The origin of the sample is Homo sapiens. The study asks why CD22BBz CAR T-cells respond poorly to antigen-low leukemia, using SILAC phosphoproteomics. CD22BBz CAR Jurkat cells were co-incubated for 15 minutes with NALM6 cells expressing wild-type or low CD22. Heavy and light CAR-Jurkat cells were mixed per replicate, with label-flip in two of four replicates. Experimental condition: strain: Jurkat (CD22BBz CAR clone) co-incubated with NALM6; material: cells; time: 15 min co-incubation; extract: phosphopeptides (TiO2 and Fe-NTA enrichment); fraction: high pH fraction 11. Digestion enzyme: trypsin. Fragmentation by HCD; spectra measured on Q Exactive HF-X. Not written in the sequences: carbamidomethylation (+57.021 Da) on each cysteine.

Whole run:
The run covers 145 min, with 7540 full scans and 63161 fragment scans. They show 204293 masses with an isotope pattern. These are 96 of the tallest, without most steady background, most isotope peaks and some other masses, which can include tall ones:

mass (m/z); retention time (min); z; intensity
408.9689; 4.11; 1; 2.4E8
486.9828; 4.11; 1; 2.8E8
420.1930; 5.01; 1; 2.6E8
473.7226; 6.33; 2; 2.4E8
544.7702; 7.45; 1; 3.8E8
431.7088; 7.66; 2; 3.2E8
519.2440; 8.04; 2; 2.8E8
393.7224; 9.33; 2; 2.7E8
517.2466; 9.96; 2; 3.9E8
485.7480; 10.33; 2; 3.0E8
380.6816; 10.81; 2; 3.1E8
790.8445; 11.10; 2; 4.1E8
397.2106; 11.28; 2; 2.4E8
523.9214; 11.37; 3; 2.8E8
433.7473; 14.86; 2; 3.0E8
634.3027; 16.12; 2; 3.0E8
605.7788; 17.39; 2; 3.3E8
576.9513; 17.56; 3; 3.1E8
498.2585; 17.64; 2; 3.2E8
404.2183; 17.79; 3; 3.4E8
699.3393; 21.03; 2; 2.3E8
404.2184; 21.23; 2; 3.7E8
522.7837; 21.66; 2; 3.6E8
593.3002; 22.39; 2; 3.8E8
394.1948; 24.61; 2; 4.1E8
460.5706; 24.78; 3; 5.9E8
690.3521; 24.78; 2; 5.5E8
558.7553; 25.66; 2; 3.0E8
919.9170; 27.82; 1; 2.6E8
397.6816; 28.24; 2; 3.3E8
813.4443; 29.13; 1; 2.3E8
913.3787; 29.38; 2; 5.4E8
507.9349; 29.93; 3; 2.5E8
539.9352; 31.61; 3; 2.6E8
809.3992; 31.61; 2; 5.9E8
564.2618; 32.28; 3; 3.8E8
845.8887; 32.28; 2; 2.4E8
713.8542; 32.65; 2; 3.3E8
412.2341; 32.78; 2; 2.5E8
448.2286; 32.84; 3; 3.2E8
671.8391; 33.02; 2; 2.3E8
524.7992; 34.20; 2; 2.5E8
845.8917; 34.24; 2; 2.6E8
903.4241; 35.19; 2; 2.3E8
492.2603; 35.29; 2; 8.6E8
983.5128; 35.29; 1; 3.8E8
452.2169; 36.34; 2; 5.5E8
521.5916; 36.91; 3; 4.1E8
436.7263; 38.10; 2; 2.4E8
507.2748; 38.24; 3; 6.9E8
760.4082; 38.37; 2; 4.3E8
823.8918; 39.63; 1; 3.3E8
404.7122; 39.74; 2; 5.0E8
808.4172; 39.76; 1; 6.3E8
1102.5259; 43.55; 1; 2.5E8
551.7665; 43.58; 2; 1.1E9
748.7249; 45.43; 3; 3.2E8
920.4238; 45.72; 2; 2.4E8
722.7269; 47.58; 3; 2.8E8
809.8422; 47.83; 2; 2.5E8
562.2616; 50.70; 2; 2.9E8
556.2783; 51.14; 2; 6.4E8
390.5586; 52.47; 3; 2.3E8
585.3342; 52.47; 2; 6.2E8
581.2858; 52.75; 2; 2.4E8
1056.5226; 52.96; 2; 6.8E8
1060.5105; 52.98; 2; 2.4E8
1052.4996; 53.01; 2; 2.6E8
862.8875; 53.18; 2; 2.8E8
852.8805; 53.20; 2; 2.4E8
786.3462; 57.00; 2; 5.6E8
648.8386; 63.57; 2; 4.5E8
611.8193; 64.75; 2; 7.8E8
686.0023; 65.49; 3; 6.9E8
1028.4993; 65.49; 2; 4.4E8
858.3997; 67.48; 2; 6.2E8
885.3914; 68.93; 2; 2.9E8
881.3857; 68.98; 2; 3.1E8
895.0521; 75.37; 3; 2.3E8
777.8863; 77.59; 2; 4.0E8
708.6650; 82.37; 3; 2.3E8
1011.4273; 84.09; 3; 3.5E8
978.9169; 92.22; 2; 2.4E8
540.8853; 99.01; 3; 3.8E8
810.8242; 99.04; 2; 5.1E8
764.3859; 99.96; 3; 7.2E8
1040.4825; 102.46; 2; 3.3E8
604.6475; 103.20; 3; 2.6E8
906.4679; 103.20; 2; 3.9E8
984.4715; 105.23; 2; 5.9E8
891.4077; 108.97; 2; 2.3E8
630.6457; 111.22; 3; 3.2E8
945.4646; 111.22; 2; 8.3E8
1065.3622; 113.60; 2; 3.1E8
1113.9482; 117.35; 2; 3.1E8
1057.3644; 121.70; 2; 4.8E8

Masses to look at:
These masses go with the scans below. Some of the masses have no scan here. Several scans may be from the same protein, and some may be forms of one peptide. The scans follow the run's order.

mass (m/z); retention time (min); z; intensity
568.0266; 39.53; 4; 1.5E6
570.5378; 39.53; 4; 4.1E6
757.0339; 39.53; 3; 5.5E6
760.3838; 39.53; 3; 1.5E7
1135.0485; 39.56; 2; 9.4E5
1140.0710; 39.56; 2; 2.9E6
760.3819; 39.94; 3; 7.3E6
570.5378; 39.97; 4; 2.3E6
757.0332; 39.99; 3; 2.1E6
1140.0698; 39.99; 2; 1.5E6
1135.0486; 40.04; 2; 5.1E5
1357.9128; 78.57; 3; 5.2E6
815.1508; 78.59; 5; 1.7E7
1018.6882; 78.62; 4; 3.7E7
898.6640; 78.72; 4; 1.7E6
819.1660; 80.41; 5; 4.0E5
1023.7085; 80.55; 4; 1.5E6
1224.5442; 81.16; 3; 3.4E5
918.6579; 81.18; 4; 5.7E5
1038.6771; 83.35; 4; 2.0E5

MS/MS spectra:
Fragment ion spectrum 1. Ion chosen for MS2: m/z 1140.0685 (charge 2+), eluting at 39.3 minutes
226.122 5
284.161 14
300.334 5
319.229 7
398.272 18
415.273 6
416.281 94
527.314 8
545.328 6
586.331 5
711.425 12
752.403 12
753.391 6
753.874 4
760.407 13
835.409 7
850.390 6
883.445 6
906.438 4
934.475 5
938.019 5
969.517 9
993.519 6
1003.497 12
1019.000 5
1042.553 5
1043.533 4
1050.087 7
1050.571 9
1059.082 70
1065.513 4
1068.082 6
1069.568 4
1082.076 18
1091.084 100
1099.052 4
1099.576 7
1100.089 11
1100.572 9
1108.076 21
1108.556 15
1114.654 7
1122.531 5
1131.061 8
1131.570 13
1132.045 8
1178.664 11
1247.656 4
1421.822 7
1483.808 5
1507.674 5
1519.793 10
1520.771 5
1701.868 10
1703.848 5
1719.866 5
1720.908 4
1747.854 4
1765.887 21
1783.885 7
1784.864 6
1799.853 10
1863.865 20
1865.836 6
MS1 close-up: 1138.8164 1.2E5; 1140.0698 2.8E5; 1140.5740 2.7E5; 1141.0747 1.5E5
Peak labels: 319.229 y3 +PAK(+4); 416.281 y4 +P; 545.328 y5 +E; 1178.664 y10; 835.409 b8; 934.475 b9 +V; 1507.674 b13; 1863.865 b16 +QVE; 398.272 y4-H2O; 527.314 y5-H2O; 1483.808 y13-H3PO4; 969.517 y17-H3PO4++; 226.122 b3-H2O; 1003.497 b10-H3PO4; 1765.887 b16-H3PO4; 1799.853 b16-CH4SO; 883.445 b16-H3PO4++; 1091.084 p-H3PO4++; 1108.076 p-CH4SO++; 1131.061 p-H2O++; 1131.570 p-NH3++
Likeliest peptide: ATAPQTQHVS(ph)PM(ox)R(+6)QVEPPAK(+4)
Confidence: 90%
Other possibilities: n/a
Protein: Elongation factor 1-delta (EEF1D, P29692)

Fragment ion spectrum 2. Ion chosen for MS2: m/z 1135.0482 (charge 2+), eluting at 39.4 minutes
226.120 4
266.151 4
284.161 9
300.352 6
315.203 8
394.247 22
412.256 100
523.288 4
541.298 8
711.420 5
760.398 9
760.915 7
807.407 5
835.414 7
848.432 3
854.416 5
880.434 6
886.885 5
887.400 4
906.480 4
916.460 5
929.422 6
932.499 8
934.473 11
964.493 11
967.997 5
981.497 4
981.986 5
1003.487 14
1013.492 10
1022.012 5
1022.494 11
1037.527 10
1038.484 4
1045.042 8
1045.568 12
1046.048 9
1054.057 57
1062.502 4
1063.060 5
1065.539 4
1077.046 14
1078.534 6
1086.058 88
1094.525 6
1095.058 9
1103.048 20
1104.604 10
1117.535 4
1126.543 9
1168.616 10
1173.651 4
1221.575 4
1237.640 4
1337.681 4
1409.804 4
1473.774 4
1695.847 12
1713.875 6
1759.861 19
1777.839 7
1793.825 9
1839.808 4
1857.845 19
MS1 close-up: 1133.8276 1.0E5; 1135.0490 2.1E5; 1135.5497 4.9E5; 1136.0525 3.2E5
Against scan 1, this peptide measures about 10.04 Da lighter. Recurring here: that scan's b8 and b9. Shifted by that mass: scan 1's y10 to 1168.616.
Peak labels: 315.203 y3 +PAK; 412.256 y4 +P; 541.298 y5 +E; 1168.616 y10; 1013.492 y17++; 835.414 b8; 934.473 b9 +V; 1857.845 b16; 929.422 b16++; 394.247 y4-H2O; 523.288 y5-H2O; 1237.640 y11-H3PO4; 1473.774 y13-H3PO4; 964.493 y17-H3PO4++; 226.120 b3-H2O; 916.460 b9-H2O; 1003.487 b10-H3PO4; 1759.861 b16-H3PO4; 1793.825 b16-CH4SO; 1839.808 b16-H2O; 880.434 b16-H3PO4++; 807.407 a8; 906.480 a9; 1086.058 p-H3PO4++; 1103.048 p-CH4SO++; 1126.543 p-NH3++; 266.151 internal PPA
Likeliest peptide: ATAPQTQHVS(ph)PM(ox)RQVEPPAK
Confidence: 90%
Other possibilities: n/a
Protein: Elongation factor 1-delta (EEF1D, P29692)

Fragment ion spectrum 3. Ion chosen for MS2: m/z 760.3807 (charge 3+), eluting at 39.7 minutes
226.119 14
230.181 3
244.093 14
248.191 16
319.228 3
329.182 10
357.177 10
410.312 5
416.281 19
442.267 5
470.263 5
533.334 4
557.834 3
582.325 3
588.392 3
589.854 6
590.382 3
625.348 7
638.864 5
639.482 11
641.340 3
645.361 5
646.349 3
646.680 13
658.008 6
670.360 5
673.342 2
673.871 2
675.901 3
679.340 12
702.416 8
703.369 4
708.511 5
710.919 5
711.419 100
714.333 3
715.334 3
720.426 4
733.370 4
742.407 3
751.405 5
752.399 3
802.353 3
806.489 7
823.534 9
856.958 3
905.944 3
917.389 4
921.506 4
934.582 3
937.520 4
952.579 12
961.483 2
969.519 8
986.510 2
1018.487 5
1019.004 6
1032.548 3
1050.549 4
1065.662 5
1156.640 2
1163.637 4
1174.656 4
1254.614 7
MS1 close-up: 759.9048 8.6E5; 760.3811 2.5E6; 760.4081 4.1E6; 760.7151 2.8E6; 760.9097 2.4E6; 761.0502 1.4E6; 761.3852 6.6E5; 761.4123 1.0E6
Peak labels: 319.228 y3 +PAK(+4); 416.281 y4 +P; 934.582 y8; 673.342 y11++ +S(ph)PM(ox); 905.944 y15++; 1018.487 y17++ +PQ; 679.340 y17+++; 673.871 y12-H3PO4++; 742.407 y13-H3PO4++; 856.958 y15-H3PO4++; 961.483 y16-NH3++; 969.519 y17-H3PO4++; 986.510 y17-CH4SO++; 226.119 b3-H2O
Likeliest peptide: ATAPQTQHVS(ph)PM(ox)R(+6)QVEPPAK(+4)
Confidence: 90%
Other possibilities: n/a
Protein: Elongation factor 1-delta (EEF1D, P29692)

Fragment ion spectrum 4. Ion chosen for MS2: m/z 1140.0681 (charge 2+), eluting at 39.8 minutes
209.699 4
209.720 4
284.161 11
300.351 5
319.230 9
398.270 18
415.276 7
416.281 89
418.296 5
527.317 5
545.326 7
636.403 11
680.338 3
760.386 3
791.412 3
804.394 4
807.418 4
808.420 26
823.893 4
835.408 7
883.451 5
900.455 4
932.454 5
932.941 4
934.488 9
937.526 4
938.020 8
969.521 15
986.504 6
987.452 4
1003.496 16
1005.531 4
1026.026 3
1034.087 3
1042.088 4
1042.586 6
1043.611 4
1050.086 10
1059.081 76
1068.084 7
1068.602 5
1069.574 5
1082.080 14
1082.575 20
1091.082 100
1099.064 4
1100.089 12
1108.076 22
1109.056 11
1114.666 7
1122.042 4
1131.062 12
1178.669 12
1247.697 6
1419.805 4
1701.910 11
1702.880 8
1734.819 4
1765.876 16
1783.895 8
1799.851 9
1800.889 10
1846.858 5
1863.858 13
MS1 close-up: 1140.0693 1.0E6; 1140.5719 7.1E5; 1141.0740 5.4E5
Same precursor as scan 1 and at about the same time. Recurring here: that scan's b8, b9, b16, y3, y4, y5 and y10.
Peak labels: 319.230 y3 +PAK(+4); 416.281 y4 +P; 545.326 y5 +E; 1178.669 y10; 791.412 y13++ +HVS(ph); 835.408 b8; 934.488 b9 +V; 1734.819 b15; 1863.858 b16 +E; 398.270 y4-H2O; 527.317 y5-H2O; 1114.666 y10-CH4SO; 1247.697 y11-H3PO4; 969.521 y17-H3PO4++; 680.338 b7-H2O; 1003.496 b10-H3PO4; 1765.876 b16-H3PO4; 1846.858 b16-NH3; 883.451 b16-H3PO4++; 807.418 a8; 1091.082 p-H3PO4++; 1108.076 p-CH4SO++; 1131.062 p-H2O++
Likeliest peptide: ATAPQTQHVS(ph)PM(ox)R(+6)QVEPPAK(+4)
Confidence: 90%
Other possibilities: n/a
Protein: Elongation factor 1-delta (EEF1D, P29692)

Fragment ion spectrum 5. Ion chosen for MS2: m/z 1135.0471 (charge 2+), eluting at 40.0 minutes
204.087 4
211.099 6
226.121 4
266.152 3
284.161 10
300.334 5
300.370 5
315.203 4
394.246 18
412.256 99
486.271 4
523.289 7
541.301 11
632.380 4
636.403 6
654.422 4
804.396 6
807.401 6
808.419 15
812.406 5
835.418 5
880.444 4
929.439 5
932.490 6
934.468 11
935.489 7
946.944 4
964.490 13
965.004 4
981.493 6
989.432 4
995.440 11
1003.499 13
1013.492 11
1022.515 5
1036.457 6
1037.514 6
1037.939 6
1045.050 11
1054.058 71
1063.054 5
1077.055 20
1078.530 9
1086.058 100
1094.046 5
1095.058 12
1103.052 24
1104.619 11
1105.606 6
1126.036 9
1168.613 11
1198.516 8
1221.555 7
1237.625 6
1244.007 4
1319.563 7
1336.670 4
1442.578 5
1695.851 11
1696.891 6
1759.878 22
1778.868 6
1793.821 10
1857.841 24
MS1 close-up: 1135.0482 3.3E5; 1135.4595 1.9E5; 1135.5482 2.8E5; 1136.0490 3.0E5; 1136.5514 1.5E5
Same precursor as scan 2. The peaks in common include that scan's b8, b9, b16, y3, y4, y5, y10 and y17++.
Peak labels: 315.203 y3 +PAK; 412.256 y4 +P; 541.301 y5 +E; 1168.613 y10; 1013.492 y17++; 835.418 b8; 934.468 b9 +V; 1198.516 b11 +S(ph)P; 1857.841 b16; 394.246 y4-H2O; 523.289 y5-H2O; 1104.619 y10-CH4SO; 1237.625 y11-H3PO4; 964.490 y17-H3PO4++; 226.121 b3-H2O; 1003.499 b10-H3PO4; 1759.878 b16-H3PO4; 880.444 b16-H3PO4++; 1086.058 p-H3PO4++; 1103.052 p-CH4SO++; 1126.036 p-H2O++; 266.152 internal PPA
Likeliest peptide: ATAPQTQHVS(ph)PM(ox)RQVEPPAK
Confidence: 90%
Other possibilities: n/a
Protein: Elongation factor 1-delta (EEF1D, P29692)

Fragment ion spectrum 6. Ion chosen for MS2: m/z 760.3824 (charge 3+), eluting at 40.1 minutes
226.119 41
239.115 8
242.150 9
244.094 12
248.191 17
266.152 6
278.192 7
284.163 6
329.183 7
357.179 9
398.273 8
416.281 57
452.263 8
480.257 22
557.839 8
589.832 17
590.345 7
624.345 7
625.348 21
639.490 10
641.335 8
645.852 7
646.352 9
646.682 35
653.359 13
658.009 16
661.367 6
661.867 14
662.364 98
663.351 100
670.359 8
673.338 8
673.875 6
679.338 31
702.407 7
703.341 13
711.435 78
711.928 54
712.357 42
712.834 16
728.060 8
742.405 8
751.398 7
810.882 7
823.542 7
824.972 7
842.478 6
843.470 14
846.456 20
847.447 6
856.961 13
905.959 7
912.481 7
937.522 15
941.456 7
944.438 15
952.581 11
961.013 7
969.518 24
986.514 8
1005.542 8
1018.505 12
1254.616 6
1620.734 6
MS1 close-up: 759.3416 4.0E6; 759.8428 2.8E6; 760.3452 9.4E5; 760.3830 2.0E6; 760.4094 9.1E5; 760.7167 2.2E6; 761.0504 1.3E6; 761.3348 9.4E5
The same precursor as scan 3 and at about the same time. Shared peaks include that scan's y4, y11++, y15++, y17++ and y17+++.
Peak labels: 416.281 y4; 589.832 y10++; 673.338 y11++ +S(ph); 905.959 y15++; 1018.505 y17++ +PQ; 679.338 y17+++; 398.273 y4-H2O; 557.839 y10-CH4SO++; 624.345 y11-H3PO4++; 641.335 y11-CH4SO++; 673.875 y12-H3PO4++; 742.405 y13-H3PO4++; 856.961 y15-H3PO4++; 969.518 y17-H3PO4++; 986.514 y17-CH4SO++; 226.119 b3-H2O
Likeliest peptide: ATAPQTQHVS(ph)PM(ox)R(+6)QVEPPAK(+4)
Confidence: 90%
Other possibilities: n/a
Protein: Elongation factor 1-delta (EEF1D, P29692)

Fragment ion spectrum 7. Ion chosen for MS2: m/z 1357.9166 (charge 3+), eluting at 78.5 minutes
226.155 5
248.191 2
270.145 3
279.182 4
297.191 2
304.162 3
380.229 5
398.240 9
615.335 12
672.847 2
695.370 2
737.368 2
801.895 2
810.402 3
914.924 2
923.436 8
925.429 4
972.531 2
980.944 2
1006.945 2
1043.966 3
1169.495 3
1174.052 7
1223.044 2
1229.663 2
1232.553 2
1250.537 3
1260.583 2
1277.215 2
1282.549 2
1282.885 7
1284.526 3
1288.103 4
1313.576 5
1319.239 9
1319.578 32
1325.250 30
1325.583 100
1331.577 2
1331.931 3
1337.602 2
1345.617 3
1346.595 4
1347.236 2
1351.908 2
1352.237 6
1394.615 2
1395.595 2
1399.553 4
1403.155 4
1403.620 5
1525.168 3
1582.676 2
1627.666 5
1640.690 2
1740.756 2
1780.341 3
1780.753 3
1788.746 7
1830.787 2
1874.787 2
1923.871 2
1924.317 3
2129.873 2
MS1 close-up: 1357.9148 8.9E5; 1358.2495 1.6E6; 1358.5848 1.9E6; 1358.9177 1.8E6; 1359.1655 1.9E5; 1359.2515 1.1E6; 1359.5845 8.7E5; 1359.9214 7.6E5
Peak labels: 304.162 y2 +ER; 972.531 y8; 1229.663 y10 +KE; 615.335 y10++; 672.847 y11++ +D; 737.368 y12++ +E; 801.895 y13++ +E; 923.436 y15++ +NE; 980.944 y16++ +D; 1223.044 y20++; 1394.615 y23++ +DID; 226.155 b2 +KP; 297.191 b3 +A; 398.240 b4 +T; 695.370 b7 +PAE; 810.402 b8 +D; 925.429 b9 +D; 1169.495 b11 +ED; 1284.526 b12 +D; 1399.553 b13 +D; 1627.666 b15 +ID; 1740.756 b16 +L; 914.924 y15-NH3++; 1043.966 y18-H3PO4++; 1174.052 y20-H3PO4++; 1288.103 y22-H3PO4++; 1345.617 y23-H3PO4++; 1525.168 y26-H3PO4++; 1582.676 y27-H3PO4++; 1788.746 y31-H3PO4++; 1874.787 y33-H3PO4++; 279.182 b3-H2O; 380.229 b4-H2O; 1325.250 p-H3PO4+++; 1351.908 p-H2O+++; 1352.237 p-NH3+++; 270.145 internal PAT; 1325.583 p-H3PO4+++ iso1
Likeliest peptide: KPATPAEDDEDDDIDLFGS(ph)DNEEEDKEAAQLREER
Confidence: 99%
Other possibilities: n/a
Protein: Elongation factor 1-delta (EEF1D, P29692)

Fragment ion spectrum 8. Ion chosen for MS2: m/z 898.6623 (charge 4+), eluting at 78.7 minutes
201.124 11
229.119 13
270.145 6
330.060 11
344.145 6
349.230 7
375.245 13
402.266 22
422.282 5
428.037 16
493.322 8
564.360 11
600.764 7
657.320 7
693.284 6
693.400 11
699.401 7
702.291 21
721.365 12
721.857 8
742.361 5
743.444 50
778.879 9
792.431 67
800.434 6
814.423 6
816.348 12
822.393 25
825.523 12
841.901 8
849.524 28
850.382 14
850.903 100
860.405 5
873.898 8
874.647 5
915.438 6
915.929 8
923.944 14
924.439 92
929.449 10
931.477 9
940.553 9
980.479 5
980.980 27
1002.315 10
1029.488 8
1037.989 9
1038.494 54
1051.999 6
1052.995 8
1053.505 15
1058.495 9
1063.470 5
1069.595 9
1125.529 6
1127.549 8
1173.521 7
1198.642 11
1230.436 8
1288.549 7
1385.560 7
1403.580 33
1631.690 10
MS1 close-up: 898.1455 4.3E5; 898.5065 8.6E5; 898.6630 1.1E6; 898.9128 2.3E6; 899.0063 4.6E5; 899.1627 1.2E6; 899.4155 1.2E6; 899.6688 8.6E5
Peak labels: 422.282 y3 +QLR(+6); 493.322 y4 +A; 564.360 y5 +A; 693.400 y6 +E; 825.523 y7 +K(+4); 940.553 y8 +D; 1069.595 y9 +E; 1198.642 y10 +E; 721.365 y12++ +NE; 778.879 y13++ +D; 822.393 y14++ +S; 850.903 y15++ +G; 924.439 y16++ +F; 980.980 y17++ +L; 1038.494 y18++ +D; 402.266 b4; 699.401 b7 +PAE; 814.423 b8 +D; 929.449 b9 +D; 1058.495 b10 +E; 1173.521 b11 +D; 1288.549 b12 +D; 1403.580 b13 +D; 702.291 b13++; 1631.690 b15 +ID; 816.348 b15++; 841.901 y15-H2O++; 915.438 y16-H2O++; 915.929 y16-NH3++; 1029.488 y18-H2O++; 1385.560 b13-H2O; 693.284 b13-H2O++; 201.124 internal DI-CO; 229.119 internal DI; 270.145 internal PAT; 344.145 internal DDI
Likeliest peptide: K(+4)PATPAEDDEDDDIDLFGSDNEEEDK(+4)EAAQLR(+6)
Confidence: 99%
Other possibilities: n/a
Protein: Elongation factor 1-delta (EEF1D, P29692)

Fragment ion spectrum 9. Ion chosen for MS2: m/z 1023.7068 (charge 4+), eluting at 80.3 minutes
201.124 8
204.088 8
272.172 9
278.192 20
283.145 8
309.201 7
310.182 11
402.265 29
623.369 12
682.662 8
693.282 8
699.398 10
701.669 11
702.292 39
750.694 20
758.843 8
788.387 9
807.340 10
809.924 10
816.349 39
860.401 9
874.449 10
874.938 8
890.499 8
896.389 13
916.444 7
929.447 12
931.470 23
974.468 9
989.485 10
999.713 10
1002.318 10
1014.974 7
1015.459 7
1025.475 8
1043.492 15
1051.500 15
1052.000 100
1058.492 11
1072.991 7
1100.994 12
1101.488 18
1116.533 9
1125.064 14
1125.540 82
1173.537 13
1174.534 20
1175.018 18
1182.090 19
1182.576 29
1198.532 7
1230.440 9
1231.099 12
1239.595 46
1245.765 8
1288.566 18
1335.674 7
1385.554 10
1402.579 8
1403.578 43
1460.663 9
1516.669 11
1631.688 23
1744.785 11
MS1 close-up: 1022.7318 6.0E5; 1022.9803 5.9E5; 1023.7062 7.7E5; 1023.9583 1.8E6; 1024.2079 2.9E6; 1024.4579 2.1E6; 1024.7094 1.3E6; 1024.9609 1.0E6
Against scan 8, this peptide measures about 500.18 Da heavier. Shared peaks include scan 8's b9, b10, b11, b12, b13, b13++, b15 and b15++. Moved by the same mass, divided by the ion's charge: scan 8's y15++ to 1100.994 (y18++ here), y16++ to 1174.534 (y19++ here).
Peak labels: 310.182 y2 +ER(+6); 201.124 y4+++ +R(+6)E; 623.369 y10++; 809.924 y13++ +EED; 874.449 y14++ +E; 931.470 y15++ +N; 1100.994 y18++ +GS(ph)D; 1174.534 y19++ +F; 402.265 b4; 699.398 b7 +PAE; 929.447 b9 +DD; 1058.492 b10 +E; 1173.537 b11 +D; 1288.566 b12 +D; 1403.578 b13 +D; 702.292 b13++; 1516.669 b14 +I; 758.843 b14++; 1631.688 b15 +D; 816.349 b15++; 1744.785 b16 +L; 1052.000 y18-H3PO4++; 1125.540 y19-H3PO4++; 1182.090 y20-H3PO4++; 1239.595 y21-H3PO4++; 1385.554 b13-H2O; 693.282 b13-H2O++; 807.340 b15-H2O++; 1101.488 y18++ iso1
Likeliest peptide: K(+4)PATPAEDDEDDDIDLFGS(ph)DNEEEDK(+4)EAAQLR(+6)EER(+6)
Confidence: 98%
Other possibilities: n/a
Protein: Elongation factor 1-delta (EEF1D, P29692)

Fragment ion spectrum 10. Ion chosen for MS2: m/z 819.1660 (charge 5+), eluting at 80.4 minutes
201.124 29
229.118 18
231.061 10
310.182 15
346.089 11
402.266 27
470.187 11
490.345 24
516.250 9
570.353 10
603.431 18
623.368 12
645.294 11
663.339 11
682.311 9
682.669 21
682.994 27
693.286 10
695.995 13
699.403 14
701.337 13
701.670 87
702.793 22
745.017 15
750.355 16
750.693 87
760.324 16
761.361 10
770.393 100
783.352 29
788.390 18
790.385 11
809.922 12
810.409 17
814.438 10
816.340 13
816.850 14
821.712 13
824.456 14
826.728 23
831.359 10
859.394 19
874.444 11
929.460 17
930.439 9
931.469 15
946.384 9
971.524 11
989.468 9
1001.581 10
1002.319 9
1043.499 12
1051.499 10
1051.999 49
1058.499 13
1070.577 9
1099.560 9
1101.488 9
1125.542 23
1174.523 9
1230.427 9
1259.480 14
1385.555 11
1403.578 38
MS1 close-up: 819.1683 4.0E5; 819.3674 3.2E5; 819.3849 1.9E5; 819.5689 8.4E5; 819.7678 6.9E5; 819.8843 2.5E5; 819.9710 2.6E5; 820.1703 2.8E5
Same neutral mass as scan 9, in a different charge state and at about the same time. Recurring here: that scan's b15++, y2, y4+++, y10++, y13++, y14++, y15++ and y19++.
Peak labels: 310.182 y2 +ER(+6); 201.124 y4+++ +R(+6)E; 623.368 y10++; 809.922 y13++ +EED; 874.444 y14++ +E; 931.469 y15++ +N; 1174.523 y19++; 783.352 y19+++; 859.394 y21+++ +DL; 402.266 b4; 570.353 b6 +PA; 699.403 b7 +E; 814.438 b8 +D; 929.460 b9 +D; 1058.499 b10 +E; 1403.578 b13 +DDD; 816.340 b15++ +ID; 1051.999 y18-H3PO4++; 1125.542 y19-H3PO4++; 1385.555 b13-H2O; 693.286 b13-H2O++; 346.089 internal DDD
Likeliest peptide: K(+4)PATPAEDDEDDDIDLFGS(ph)DNEEEDK(+4)EAAQLR(+6)EER(+6)
Confidence: 99%
Other possibilities: n/a
Protein: Elongation factor 1-delta (EEF1D, P29692)

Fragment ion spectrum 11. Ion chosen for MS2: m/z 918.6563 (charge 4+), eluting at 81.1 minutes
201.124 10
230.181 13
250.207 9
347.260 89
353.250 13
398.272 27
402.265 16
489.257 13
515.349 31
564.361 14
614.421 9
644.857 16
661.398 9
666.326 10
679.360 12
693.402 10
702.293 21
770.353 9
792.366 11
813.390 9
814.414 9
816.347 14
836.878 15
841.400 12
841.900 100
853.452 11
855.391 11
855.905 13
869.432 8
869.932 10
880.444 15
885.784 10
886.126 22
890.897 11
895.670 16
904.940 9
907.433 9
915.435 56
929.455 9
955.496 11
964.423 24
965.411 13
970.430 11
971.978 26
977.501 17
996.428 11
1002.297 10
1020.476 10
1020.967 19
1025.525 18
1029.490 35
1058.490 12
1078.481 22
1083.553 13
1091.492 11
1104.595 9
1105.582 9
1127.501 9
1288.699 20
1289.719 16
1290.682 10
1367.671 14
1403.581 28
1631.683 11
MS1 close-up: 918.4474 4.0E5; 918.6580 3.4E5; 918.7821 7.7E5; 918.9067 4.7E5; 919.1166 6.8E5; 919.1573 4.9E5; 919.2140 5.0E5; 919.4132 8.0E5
Compared with scan 8, the neutral mass is about 79.98 Da heavier. Recurring here: scan 8's b9, b10, b13, b13++, b15, b15++, y5 and y6. Shifted by that mass, divided by the ion's charge: that scan's y15++ to 890.897, y16++ to 964.423, y17++ to 1020.967, y18++ to 1078.481.
Peak labels: 564.361 y5; 693.402 y6 +E; 890.897 y15++; 964.423 y16++ +F; 1020.967 y17++ +L; 1078.481 y18++ +D; 230.181 b2 +K(+4)P; 402.265 b4 +AT; 929.455 b9; 1058.490 b10 +E; 1403.581 b13 +DDD; 702.293 b13++; 1631.683 b15 +ID; 816.347 b15++; 813.390 y14-H3PO4++; 841.900 y15-H3PO4++; 915.435 y16-H3PO4++; 971.978 y17-H3PO4++; 1029.490 y18-H3PO4++
Likeliest peptide: K(+4)PATPAEDDEDDDIDLFGS(ph)DNEEEDK(+4)EAAQLR(+6)
Confidence: 90%
Other possibilities: n/a
Protein: Elongation factor 1-delta (EEF1D, P29692)

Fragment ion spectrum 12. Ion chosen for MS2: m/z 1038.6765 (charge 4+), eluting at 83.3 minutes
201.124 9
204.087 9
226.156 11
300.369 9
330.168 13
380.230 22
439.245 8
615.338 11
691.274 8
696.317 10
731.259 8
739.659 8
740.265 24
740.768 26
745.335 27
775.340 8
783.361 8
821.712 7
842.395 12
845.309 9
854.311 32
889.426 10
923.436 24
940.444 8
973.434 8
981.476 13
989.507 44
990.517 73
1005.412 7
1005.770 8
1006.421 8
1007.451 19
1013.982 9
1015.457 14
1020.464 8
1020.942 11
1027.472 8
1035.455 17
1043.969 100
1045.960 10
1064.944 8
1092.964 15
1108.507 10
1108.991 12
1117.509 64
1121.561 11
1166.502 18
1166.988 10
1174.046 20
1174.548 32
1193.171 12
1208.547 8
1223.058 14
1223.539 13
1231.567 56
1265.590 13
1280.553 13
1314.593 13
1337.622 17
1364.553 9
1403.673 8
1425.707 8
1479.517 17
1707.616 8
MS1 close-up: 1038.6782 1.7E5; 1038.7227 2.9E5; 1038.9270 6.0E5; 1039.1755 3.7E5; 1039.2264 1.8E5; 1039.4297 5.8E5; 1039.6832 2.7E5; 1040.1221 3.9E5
Relative to scan 7, this peptide measures about 79.95 Da heavier. Shared peaks include that scan's b2, y10++ and y15++. Moved by the same mass: that scan's b13 to 1479.517, b15 to 1707.616.
Peak labels: 615.338 y10++; 923.436 y15++; 1092.964 y18++ +GS(ph)D; 1166.502 y19++ +F; 1280.553 y21++ +DL; 226.156 b2 +KP; 775.340 b7; 1005.412 b9 +DD; 1479.517 b13; 740.265 b13++; 1707.616 b15 +ID; 854.311 b15++; 1015.457 y17-H3PO4++; 1043.969 y18-H3PO4++; 1117.509 y19-H3PO4++; 1174.046 y20-H3PO4++; 1231.567 y21-H3PO4++; 380.230 b4-H3PO4; 691.274 b13-H3PO4++; 731.259 b13-H2O++; 845.309 b15-H2O++; 740.768 b13++ iso1; 1006.421 b9 iso1; 1174.548 y20-H3PO4++ iso1
Likeliest peptide: KPAT(ph)PAEDDEDDDIDLFGS(ph)DNEEEDKEAAQLREER
Confidence: 90%
Other possibilities: n/a
Protein: Elongation factor 1-delta (EEF1D, P29692)

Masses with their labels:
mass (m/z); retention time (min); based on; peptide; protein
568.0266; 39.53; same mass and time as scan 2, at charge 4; ATAPQTQHVS(ph)PM(ox)RQVEPPAK; EEF1D
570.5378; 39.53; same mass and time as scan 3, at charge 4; ATAPQTQHVS(ph)PM(ox)R(+6)QVEPPAK(+4); EEF1D
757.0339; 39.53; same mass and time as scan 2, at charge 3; ATAPQTQHVS(ph)PM(ox)RQVEPPAK; EEF1D
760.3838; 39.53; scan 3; ATAPQTQHVS(ph)PM(ox)R(+6)QVEPPAK(+4); EEF1D
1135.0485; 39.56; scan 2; ATAPQTQHVS(ph)PM(ox)RQVEPPAK; EEF1D
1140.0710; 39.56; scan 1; ATAPQTQHVS(ph)PM(ox)R(+6)QVEPPAK(+4); EEF1D
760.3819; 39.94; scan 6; ATAPQTQHVS(ph)PM(ox)R(+6)QVEPPAK(+4); EEF1D
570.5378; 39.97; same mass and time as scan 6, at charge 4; ATAPQTQHVS(ph)PM(ox)R(+6)QVEPPAK(+4); EEF1D
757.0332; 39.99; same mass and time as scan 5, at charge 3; ATAPQTQHVS(ph)PM(ox)RQVEPPAK; EEF1D
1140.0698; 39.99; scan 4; ATAPQTQHVS(ph)PM(ox)R(+6)QVEPPAK(+4); EEF1D
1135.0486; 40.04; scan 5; ATAPQTQHVS(ph)PM(ox)RQVEPPAK; EEF1D
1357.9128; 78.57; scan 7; KPATPAEDDEDDDIDLFGS(ph)DNEEEDKEAAQLREER; EEF1D
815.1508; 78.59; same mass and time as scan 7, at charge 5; KPATPAEDDEDDDIDLFGS(ph)DNEEEDKEAAQLREER; EEF1D
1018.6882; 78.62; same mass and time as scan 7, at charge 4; KPATPAEDDEDDDIDLFGS(ph)DNEEEDKEAAQLREER; EEF1D
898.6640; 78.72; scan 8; K(+4)PATPAEDDEDDDIDLFGSDNEEEDK(+4)EAAQLR(+6); EEF1D
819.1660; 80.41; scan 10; K(+4)PATPAEDDEDDDIDLFGS(ph)DNEEEDK(+4)EAAQLR(+6)EER(+6); EEF1D
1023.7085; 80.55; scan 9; K(+4)PATPAEDDEDDDIDLFGS(ph)DNEEEDK(+4)EAAQLR(+6)EER(+6); EEF1D
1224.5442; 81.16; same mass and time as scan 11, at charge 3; K(+4)PATPAEDDEDDDIDLFGS(ph)DNEEEDK(+4)EAAQLR(+6); EEF1D
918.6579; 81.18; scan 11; K(+4)PATPAEDDEDDDIDLFGS(ph)DNEEEDK(+4)EAAQLR(+6); EEF1D
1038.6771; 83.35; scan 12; KPAT(ph)PAEDDEDDDIDLFGS(ph)DNEEEDKEAAQLREER; EEF1D

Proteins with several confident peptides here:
- Scans 1, 2, 3, 4, 5, 6, 7, 8, 9, 10, 11 and 12: 3 peptides of Elongation factor 1-delta (EEF1D, P29692). These scans cover residues 124-178 of its 281 residues.